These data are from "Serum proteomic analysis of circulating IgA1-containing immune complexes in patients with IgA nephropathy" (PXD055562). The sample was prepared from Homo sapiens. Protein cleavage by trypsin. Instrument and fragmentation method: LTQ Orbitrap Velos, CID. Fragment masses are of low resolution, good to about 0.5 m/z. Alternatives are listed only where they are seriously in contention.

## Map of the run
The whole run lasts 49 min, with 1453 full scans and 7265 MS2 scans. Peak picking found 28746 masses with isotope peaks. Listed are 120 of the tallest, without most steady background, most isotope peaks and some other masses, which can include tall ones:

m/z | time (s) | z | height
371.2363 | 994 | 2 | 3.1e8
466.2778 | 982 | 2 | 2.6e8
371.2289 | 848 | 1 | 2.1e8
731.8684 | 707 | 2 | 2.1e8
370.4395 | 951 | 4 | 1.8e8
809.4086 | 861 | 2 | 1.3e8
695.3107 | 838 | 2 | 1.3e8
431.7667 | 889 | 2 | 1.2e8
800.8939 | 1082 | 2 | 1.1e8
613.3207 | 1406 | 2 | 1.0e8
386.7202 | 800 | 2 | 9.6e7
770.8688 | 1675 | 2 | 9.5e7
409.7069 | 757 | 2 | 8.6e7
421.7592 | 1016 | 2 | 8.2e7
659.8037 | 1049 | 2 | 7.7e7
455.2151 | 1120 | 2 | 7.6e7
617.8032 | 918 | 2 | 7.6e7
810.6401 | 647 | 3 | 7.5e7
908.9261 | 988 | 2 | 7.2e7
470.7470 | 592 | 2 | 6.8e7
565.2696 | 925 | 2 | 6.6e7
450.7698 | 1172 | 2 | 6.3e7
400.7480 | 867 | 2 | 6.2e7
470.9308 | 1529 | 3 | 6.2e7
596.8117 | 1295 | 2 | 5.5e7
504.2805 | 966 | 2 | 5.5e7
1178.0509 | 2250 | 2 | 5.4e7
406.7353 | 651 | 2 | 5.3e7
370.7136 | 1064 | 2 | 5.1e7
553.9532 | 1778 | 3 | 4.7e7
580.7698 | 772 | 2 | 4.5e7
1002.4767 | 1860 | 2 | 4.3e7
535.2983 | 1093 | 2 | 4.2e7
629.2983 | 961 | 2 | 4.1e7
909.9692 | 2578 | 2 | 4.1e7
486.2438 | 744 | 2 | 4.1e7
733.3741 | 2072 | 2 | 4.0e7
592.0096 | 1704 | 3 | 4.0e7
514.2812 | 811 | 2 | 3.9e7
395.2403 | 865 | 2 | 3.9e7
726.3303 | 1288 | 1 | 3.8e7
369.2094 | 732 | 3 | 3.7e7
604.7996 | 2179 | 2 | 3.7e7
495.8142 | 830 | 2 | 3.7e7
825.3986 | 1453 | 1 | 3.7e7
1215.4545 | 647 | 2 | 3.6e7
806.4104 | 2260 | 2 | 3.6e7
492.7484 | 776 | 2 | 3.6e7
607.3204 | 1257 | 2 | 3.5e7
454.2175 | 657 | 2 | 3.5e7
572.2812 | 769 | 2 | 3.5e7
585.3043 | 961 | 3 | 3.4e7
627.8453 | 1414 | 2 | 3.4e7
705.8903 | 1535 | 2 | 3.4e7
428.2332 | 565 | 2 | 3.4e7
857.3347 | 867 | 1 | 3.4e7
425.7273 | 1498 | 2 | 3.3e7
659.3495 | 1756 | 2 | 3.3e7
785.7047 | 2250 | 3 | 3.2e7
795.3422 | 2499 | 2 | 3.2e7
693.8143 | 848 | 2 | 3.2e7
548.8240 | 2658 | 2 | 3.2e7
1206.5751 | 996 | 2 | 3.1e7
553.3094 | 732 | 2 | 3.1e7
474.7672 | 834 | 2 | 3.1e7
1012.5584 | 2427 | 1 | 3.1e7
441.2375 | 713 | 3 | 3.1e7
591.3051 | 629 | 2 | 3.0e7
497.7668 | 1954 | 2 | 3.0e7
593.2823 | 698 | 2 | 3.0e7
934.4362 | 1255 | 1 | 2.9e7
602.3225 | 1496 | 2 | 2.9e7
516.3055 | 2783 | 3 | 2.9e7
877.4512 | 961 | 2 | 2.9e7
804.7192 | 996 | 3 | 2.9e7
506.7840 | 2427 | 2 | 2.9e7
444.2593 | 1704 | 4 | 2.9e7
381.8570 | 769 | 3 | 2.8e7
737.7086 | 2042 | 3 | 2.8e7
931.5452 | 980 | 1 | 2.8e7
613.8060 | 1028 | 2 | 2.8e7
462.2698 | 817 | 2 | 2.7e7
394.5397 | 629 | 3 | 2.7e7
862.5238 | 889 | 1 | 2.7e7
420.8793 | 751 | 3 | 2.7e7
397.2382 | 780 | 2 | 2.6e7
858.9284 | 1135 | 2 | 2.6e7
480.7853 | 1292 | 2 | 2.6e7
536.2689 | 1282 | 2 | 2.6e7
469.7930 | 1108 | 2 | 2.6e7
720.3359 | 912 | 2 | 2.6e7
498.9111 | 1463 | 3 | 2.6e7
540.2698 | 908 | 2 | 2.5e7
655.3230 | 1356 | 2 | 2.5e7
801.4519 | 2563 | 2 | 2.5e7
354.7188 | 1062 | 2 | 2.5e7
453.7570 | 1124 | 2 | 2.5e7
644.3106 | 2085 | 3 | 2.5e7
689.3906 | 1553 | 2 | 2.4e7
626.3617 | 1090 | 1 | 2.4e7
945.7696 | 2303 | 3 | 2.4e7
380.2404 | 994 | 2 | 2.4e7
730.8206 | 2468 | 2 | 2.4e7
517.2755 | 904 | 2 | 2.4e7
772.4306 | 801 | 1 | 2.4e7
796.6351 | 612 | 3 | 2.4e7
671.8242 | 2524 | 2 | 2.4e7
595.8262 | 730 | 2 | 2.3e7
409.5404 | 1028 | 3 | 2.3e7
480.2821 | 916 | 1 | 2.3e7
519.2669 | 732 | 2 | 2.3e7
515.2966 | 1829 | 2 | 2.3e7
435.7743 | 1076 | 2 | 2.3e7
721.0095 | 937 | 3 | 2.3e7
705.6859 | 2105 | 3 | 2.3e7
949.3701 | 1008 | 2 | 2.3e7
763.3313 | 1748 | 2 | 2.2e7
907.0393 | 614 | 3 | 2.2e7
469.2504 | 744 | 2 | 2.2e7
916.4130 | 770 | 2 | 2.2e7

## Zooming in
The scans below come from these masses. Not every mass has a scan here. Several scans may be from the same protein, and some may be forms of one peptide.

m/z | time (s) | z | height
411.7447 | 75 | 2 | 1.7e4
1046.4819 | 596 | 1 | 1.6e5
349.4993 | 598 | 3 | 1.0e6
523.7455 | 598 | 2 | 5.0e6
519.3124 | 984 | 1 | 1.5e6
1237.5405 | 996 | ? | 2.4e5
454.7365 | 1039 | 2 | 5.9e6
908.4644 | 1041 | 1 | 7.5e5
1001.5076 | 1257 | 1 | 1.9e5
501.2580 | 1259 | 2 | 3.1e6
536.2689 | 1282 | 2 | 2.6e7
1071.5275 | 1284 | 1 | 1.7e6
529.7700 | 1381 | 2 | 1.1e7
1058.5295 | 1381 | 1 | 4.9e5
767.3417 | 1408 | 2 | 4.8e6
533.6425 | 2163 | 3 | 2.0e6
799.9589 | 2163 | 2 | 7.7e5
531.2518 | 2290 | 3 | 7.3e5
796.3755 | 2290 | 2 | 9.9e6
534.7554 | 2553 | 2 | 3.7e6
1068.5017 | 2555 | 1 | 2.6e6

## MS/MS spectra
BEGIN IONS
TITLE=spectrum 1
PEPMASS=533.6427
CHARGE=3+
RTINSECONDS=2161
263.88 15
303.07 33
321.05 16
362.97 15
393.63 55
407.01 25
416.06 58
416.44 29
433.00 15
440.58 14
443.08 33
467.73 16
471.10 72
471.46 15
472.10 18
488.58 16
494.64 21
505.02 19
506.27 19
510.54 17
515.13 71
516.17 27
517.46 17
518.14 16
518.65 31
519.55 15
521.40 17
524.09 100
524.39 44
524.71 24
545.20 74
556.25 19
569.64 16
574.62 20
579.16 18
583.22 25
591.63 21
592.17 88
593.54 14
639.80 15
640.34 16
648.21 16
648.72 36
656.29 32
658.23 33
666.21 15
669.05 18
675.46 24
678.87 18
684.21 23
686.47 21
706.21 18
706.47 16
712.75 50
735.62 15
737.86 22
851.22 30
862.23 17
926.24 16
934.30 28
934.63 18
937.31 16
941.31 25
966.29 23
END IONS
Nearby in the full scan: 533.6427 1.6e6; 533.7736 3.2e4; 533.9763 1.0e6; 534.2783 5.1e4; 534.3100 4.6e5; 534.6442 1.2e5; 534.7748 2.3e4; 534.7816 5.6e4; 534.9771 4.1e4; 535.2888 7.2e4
Fragment assignments: [(303.07, "y2"), (416.06, "y3"), (545.20, "y4"), (658.23, "y5"), (393.63, "y6++"), (515.13, "y8++"), (579.16, "y9++"), (684.21, "b6"), (941.31, "b8"), (471.10, "b8++"), (592.17, "b10++"), (648.72, "b11++"), (712.75, "b12++")]
Call: KLSLEIEQLELQR (99%)

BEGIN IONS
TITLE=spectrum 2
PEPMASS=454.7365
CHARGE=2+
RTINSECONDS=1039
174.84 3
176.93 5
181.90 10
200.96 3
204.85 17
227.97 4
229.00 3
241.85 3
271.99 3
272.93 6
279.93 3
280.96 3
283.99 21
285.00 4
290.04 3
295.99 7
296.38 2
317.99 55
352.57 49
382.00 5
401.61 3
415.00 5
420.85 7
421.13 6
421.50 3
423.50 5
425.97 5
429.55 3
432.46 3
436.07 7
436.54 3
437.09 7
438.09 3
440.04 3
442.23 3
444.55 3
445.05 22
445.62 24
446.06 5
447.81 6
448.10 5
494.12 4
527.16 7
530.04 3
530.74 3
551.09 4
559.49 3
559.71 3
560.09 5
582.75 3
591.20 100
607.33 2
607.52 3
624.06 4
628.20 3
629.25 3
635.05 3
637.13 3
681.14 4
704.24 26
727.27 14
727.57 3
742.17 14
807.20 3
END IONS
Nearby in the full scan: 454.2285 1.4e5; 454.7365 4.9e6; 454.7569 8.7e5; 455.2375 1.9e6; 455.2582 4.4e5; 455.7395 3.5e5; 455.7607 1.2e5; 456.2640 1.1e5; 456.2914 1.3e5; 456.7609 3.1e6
Fragment assignments: [(437.09, "y3"), (494.12, "y4"), (591.20, "y5"), (704.24, "y6"), (352.57, "y6++"), (807.20, "y7"), (204.85, "b2"), (317.99, "b3"), (415.00, "b4"), (635.05, "b6"), (176.93, "a2"), (290.04, "a3"), (445.62, "precursor-H2O++")]
Call: TCLPGYVR (99%)

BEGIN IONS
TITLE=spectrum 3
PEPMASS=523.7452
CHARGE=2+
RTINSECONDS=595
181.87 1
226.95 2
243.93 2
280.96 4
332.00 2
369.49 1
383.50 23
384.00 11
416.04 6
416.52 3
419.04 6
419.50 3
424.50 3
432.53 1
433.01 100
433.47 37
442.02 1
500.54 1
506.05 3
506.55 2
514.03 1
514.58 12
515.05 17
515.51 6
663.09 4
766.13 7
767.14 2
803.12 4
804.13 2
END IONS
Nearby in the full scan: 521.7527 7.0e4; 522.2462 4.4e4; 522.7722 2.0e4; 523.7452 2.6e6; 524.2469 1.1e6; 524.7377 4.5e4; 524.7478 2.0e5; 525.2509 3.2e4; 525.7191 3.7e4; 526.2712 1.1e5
Fragment assignments: [(181.87, "y1"), (280.96, "y2"), (384.00, "y3"), (803.12, "y7"), (243.93, "b2"), (663.09, "b6"), (332.00, "b6++"), (766.13, "b7"), (383.50, "b7++"), (433.01, "b8++"), (226.95, "b2-NH3"), (514.58, "precursor-H2O++"), (767.14, "b7 13C"), (804.13, "y7 13C")]
Call: SRPANHCVY (95%)

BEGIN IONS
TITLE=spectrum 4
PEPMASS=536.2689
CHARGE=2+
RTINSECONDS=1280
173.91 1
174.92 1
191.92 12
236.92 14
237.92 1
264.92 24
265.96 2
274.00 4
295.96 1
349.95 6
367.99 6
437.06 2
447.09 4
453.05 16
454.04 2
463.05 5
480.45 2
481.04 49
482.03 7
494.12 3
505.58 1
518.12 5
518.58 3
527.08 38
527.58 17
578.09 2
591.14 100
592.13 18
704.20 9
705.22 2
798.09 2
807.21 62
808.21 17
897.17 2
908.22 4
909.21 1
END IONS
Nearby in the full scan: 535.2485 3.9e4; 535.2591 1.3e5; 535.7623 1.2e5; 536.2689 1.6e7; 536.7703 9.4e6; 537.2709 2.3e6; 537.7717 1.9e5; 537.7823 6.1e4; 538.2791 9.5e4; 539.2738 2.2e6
Compared with scan 2, the neutral mass is about 163.06 Da heavier. The peaks in common include scan 2's y3, y4, y5, y6 and y7. Moved by the same mass: scan 2's b2 to 367.99 (b3 here), b3 to 481.04 (b4 here), b4 to 578.09 (b5 here), b6 to 798.09 (b7 here).
Fragment assignments: [(174.92, "y1"), (274.00, "y2"), (437.06, "y3"), (494.12, "y4"), (591.14, "y5"), (704.20, "y6"), (807.21, "y7"), (908.22, "y8"), (264.92, "b2"), (367.99, "b3"), (481.04, "b4"), (578.09, "b5"), (798.09, "b7"), (349.95, "b3-H2O"), (463.05, "b4-H2O"), (236.92, "a2"), (453.05, "a4"), (527.08, "precursor-H2O++"), (482.03, "b4 13C"), (592.13, "y5 13C"), (705.22, "y6 13C"), (808.21, "y7 13C"), (909.21, "y8 13C")]
Call: YTCLPGYVR (99%)

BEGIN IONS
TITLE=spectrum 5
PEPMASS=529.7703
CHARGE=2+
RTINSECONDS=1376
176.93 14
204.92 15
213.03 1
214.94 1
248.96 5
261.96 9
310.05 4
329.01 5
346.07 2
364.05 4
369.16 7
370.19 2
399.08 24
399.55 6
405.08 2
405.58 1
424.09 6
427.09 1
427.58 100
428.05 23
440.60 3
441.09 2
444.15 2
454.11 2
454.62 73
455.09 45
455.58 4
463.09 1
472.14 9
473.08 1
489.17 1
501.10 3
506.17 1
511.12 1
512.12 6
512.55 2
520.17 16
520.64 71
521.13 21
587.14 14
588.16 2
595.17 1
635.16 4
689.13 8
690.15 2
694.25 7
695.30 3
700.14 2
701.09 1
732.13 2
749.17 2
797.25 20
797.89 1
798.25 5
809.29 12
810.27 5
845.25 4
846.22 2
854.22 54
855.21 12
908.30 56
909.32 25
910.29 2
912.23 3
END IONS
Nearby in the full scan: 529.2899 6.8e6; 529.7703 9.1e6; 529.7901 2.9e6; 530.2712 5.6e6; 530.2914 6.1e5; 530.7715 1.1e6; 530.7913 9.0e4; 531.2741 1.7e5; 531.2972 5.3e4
Fragment assignments: [(310.05, "y2"), (424.09, "y3"), (587.14, "y4"), (797.25, "y6"), (399.08, "y6++"), (854.22, "y7"), (427.58, "y7++"), (501.10, "y8++"), (204.92, "b2"), (261.96, "b3"), (472.14, "b5"), (635.16, "b6"), (912.23, "b8"), (732.13, "b7-NH3"), (176.93, "a2"), (520.64, "precursor-H2O++"), (473.08, "b5 13C"), (588.16, "y4 13C"), (855.21, "y7 13C")]
Call: GFGPIYNYK (99%)

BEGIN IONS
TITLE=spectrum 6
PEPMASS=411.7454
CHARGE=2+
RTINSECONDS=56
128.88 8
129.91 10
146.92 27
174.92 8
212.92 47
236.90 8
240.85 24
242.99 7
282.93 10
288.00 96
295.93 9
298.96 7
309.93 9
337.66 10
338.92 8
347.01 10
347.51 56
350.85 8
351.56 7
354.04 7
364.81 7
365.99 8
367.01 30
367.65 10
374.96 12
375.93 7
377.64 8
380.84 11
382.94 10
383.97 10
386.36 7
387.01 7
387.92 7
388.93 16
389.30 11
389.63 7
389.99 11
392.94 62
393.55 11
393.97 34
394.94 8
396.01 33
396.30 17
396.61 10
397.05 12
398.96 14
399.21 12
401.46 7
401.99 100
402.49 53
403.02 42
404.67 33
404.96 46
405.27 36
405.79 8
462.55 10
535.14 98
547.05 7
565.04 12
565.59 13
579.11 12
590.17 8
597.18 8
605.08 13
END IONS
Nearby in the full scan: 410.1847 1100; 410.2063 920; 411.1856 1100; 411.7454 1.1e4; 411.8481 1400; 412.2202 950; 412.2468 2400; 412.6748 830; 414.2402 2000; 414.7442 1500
Fragment assignments: [(174.92, "y1"), (288.00, "y2"), (597.18, "y5"), (347.51, "y6++"), (535.14, "b5"), (402.49, "precursor-H2O++")]
Call: KPPPDIR (90%)

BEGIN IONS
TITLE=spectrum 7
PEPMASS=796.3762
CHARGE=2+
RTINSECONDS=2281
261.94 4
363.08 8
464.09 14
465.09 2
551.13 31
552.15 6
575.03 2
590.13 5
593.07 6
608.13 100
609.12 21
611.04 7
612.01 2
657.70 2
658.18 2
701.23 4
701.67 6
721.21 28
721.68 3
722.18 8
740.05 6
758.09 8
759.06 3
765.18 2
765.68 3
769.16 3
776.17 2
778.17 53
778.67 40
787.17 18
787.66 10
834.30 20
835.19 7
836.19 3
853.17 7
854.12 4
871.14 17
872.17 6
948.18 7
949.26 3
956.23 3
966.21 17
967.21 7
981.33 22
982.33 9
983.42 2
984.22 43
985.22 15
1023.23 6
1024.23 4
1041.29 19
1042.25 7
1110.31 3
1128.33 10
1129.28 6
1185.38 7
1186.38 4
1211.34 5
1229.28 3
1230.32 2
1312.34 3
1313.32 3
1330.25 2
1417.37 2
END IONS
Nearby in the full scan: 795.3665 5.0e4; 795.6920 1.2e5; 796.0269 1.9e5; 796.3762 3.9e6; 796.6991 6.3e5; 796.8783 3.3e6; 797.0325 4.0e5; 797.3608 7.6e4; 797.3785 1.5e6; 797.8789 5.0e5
Fragment assignments: [(261.94, "y2"), (363.08, "y3"), (464.09, "y4"), (551.13, "y5"), (608.13, "y6"), (721.21, "y7"), (834.30, "y8"), (981.33, "y9"), (1185.38, "y11"), (657.70, "y12++"), (701.23, "y13++"), (611.04, "b6"), (758.09, "b7"), (871.14, "b8"), (984.22, "b9"), (1041.29, "b10"), (1128.33, "b11"), (1229.28, "b12"), (1417.37, "b14"), (590.13, "y6-H2O"), (593.07, "b6-H2O"), (740.05, "b7-H2O"), (853.17, "b8-H2O"), (966.21, "b9-H2O"), (1023.23, "b10-H2O"), (1110.31, "b11-H2O"), (1211.34, "b12-H2O"), (1312.34, "b13-H2O"), (787.17, "precursor-H2O++"), (465.09, "y4 13C"), (552.15, "y5 13C"), (609.12, "y6 13C"), (612.01, "b6 13C"), (759.06, "b7 13C"), (835.19, "y8 13C"), (854.12, "b8-H2O 13C"), (872.17, "b8 13C"), (967.21, "b9-H2O 13C"), (982.33, "y9 13C"), (985.22, "b9 13C"), (1024.23, "b10-H2O 13C"), (1042.25, "b10 13C"), (1129.28, "b11 13C"), (1186.38, "y11 13C"), (1230.32, "b12 13C"), (1313.32, "b13-H2O 13C")]
Call: SCSEGFFLIGSTTSR (99%)

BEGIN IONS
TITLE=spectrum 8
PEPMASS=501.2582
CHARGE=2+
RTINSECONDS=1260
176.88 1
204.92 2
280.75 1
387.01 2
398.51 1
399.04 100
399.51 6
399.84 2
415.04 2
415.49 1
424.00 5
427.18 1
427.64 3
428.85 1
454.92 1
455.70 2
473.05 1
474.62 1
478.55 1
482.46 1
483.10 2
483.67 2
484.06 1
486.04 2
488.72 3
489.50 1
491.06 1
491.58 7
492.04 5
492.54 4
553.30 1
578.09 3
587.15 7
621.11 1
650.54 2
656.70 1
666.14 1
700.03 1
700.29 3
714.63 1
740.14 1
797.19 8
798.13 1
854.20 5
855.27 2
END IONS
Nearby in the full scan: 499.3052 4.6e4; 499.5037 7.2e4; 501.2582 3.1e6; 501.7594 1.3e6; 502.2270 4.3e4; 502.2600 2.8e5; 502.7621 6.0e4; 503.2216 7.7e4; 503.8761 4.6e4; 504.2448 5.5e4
Compared with scan 5, this peptide measures about 57.02 Da lighter. The peaks in common include scan 5's y3, y4, y6, y6++, y7 and y7++. Shifted by that mass: that scan's b3 to 204.92 (b2 here), b5 to 415.04 (b4 here), b6 to 578.09 (b5 here).
Fragment assignments: [(424.00, "y3"), (587.15, "y4"), (700.29, "y5"), (797.19, "y6"), (399.04, "y6++"), (854.20, "y7"), (427.64, "y7++"), (204.92, "b2"), (415.04, "b4"), (578.09, "b5"), (492.04, "precursor-H2O++"), (798.13, "y6 13C")]
Call: FGPIYNYK (99%)

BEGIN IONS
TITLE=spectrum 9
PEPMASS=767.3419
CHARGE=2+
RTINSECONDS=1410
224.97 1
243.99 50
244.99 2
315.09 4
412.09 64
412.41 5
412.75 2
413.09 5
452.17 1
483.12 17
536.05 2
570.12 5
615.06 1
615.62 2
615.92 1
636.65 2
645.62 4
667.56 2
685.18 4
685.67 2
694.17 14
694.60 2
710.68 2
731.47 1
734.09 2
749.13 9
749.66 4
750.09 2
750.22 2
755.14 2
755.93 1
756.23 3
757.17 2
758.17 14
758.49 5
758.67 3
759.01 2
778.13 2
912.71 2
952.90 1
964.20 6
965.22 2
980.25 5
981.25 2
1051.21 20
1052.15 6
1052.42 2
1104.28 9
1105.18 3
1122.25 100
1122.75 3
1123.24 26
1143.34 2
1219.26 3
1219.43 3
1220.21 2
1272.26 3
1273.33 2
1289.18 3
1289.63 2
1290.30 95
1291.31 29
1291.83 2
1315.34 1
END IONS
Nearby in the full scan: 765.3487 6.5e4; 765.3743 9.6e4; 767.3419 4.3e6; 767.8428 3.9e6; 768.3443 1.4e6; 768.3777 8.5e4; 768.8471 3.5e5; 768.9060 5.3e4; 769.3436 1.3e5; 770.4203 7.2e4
Fragment assignments: [(243.99, "y2"), (315.09, "y3"), (412.09, "y4"), (483.12, "y5"), (570.12, "y6"), (756.23, "y7"), (980.25, "y9"), (778.13, "b7"), (964.20, "b8"), (1051.21, "b9"), (1122.25, "b10"), (1219.43, "b11"), (1290.30, "b12"), (694.17, "b13++"), (1104.28, "b10-H2O"), (1272.26, "b12-H2O"), (758.17, "precursor-H2O++"), (757.17, "y7 13C"), (965.22, "b8 13C"), (981.25, "y9 13C"), (1052.15, "b9 13C"), (1105.18, "b10-H2O 13C"), (1273.33, "b12-H2O 13C"), (1291.31, "b12 13C")]
Call: LSCSYSHWSAPAPQ (99%)

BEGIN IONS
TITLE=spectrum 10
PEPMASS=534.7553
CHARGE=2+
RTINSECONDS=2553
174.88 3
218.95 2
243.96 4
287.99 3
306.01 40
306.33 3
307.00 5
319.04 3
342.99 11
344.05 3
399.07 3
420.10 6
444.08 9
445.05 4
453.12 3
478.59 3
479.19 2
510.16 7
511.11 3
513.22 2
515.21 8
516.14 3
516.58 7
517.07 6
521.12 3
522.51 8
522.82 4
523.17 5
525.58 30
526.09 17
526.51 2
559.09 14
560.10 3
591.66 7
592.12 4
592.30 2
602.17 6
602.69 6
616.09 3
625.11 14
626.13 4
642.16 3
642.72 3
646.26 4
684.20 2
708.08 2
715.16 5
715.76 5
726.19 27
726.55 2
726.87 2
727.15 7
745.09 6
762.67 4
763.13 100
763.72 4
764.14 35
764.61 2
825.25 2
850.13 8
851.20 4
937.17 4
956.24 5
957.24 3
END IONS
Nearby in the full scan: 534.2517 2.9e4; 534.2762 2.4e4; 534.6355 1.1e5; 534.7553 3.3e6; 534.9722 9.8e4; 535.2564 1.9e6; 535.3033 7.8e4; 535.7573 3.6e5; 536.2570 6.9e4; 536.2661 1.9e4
Fragment assignments: [(218.95, "y2"), (306.01, "y3"), (453.12, "y4"), (510.16, "y5"), (625.11, "y6"), (726.19, "y7"), (825.25, "y8"), (243.96, "b2"), (342.99, "b3"), (444.08, "b4"), (559.09, "b5"), (616.09, "b6"), (763.13, "b7"), (850.13, "b8"), (937.17, "b9"), (287.99, "y3-H2O"), (708.08, "y7-H2O"), (745.09, "b7-H2O"), (525.58, "precursor-H2O++"), (511.11, "y5 13C"), (560.10, "b5 13C"), (626.13, "y6 13C"), (851.20, "b8 13C")]
Call: GWVTDGFSSL (99%)

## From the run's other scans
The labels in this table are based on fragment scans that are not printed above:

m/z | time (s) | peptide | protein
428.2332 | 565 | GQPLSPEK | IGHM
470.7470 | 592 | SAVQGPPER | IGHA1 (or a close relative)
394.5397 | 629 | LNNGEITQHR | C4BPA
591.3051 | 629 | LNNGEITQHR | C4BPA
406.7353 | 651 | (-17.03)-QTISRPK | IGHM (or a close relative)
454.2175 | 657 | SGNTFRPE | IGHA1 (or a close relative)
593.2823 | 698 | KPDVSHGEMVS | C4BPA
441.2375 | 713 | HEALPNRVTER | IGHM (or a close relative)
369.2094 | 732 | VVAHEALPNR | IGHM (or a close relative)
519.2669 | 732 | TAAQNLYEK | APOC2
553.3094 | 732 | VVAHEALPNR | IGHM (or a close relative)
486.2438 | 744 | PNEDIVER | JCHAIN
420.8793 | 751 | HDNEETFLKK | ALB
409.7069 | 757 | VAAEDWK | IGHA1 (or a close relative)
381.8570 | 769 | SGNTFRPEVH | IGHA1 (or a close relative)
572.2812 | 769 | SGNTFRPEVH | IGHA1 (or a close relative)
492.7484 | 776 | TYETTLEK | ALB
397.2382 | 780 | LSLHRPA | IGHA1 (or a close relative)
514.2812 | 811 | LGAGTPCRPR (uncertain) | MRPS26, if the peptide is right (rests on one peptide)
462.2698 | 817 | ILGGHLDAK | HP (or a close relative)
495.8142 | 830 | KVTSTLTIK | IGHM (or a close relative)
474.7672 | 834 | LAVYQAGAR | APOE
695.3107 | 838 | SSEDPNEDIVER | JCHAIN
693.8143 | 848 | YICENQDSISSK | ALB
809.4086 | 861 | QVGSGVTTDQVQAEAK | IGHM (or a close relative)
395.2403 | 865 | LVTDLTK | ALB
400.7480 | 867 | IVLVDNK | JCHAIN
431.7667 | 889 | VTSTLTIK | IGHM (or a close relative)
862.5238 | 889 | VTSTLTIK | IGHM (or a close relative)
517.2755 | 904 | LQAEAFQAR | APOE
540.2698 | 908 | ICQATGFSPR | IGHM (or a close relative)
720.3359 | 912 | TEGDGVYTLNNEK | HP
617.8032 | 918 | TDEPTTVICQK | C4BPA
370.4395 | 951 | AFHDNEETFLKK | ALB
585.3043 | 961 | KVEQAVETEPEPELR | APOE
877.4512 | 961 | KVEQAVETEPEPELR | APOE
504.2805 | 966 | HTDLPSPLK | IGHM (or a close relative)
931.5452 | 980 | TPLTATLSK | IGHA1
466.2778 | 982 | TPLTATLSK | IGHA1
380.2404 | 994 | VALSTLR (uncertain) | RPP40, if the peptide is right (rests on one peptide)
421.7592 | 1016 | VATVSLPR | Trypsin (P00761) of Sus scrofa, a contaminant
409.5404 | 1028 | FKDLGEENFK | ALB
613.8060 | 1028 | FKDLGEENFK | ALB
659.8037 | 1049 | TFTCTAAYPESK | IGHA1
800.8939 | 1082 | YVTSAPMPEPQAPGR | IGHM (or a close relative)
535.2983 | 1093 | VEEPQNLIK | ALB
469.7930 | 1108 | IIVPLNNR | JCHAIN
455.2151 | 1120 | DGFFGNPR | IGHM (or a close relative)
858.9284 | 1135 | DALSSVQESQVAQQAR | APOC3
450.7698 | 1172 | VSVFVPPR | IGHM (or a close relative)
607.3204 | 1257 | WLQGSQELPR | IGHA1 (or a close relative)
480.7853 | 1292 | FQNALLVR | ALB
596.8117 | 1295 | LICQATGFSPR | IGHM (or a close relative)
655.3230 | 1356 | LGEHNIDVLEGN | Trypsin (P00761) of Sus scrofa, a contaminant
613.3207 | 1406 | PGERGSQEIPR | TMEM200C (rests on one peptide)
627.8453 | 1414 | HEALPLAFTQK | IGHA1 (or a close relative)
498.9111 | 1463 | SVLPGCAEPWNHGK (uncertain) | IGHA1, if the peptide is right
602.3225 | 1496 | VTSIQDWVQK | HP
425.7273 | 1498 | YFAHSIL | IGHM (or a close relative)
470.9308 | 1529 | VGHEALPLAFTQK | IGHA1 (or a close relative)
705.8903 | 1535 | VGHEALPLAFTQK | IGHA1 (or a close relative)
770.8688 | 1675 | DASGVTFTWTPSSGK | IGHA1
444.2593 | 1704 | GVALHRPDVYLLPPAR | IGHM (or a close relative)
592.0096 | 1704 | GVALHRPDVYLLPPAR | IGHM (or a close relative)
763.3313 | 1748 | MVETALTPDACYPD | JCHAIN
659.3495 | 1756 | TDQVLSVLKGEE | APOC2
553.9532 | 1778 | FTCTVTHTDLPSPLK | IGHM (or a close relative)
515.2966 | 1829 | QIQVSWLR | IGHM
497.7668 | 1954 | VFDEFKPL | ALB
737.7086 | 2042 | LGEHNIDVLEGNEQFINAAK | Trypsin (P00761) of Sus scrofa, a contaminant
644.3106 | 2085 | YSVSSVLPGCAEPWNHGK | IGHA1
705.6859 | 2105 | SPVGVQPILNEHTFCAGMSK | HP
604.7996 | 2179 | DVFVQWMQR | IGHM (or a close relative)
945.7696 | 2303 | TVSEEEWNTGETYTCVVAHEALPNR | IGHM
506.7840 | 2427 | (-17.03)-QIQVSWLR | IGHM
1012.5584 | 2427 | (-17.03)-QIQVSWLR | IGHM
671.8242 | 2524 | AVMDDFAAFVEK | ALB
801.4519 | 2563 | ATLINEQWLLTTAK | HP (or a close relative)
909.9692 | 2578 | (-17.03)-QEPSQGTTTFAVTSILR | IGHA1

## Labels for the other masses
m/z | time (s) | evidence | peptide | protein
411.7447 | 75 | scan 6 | KPPPDIR | C4BPA
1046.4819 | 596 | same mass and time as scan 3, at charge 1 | SRPANHCVY | C4BPA
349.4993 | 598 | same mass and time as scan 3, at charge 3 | SRPANHCVY | C4BPA
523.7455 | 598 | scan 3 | SRPANHCVY | C4BPA
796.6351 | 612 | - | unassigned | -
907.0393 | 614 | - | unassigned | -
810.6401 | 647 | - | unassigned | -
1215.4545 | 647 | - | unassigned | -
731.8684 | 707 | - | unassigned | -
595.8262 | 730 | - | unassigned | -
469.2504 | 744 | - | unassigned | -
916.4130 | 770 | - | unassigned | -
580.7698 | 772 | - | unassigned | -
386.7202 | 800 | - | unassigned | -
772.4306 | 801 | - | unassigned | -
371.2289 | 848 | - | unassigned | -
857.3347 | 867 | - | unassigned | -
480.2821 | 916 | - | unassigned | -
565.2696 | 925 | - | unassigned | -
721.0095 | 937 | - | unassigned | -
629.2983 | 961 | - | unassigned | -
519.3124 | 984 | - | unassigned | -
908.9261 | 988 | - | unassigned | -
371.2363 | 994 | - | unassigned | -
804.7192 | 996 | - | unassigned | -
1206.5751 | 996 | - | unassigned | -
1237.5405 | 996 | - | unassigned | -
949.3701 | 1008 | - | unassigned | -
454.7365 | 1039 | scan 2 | TCLPGYVR | C4BPA
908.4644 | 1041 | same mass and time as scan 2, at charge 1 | TCLPGYVR | C4BPA
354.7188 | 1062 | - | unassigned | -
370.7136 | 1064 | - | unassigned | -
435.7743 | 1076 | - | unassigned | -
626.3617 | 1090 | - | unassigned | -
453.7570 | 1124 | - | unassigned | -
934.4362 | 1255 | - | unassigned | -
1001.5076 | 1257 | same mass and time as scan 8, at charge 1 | FGPIYNYK | C4BPA
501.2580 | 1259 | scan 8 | FGPIYNYK | C4BPA
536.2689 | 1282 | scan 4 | YTCLPGYVR | C4BPA
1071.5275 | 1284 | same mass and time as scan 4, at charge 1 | YTCLPGYVR | C4BPA
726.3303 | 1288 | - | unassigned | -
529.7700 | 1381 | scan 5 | GFGPIYNYK | C4BPA
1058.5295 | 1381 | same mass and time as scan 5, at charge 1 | GFGPIYNYK | C4BPA
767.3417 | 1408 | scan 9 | LSCSYSHWSAPAPQ | C4BPA
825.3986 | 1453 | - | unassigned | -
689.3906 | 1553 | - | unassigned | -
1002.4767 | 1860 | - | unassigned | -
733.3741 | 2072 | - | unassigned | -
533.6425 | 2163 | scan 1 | KLSLEIEQLELQR | C4BPA
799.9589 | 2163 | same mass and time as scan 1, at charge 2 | KLSLEIEQLELQR | C4BPA
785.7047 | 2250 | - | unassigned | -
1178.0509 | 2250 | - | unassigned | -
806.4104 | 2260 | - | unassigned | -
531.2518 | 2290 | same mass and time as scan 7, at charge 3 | SCSEGFFLIGSTTSR | C4BPA
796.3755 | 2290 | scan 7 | SCSEGFFLIGSTTSR | C4BPA
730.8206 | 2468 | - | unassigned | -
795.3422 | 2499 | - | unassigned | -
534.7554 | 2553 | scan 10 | GWVTDGFSSL | APOC3
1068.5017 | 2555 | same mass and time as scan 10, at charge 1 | GWVTDGFSSL | APOC3
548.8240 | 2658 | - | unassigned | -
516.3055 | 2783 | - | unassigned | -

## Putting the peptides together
- Scans 1, 2, 3, 4, 5, 6, 7, 8 and 9: 9 peptides of C4b-binding protein alpha chain (C4BPA, P04003). These scans cover residues 79-87, 139-153, 176-182, 252-260, 381-389, 466-479 and 573-585 of its 597 residues.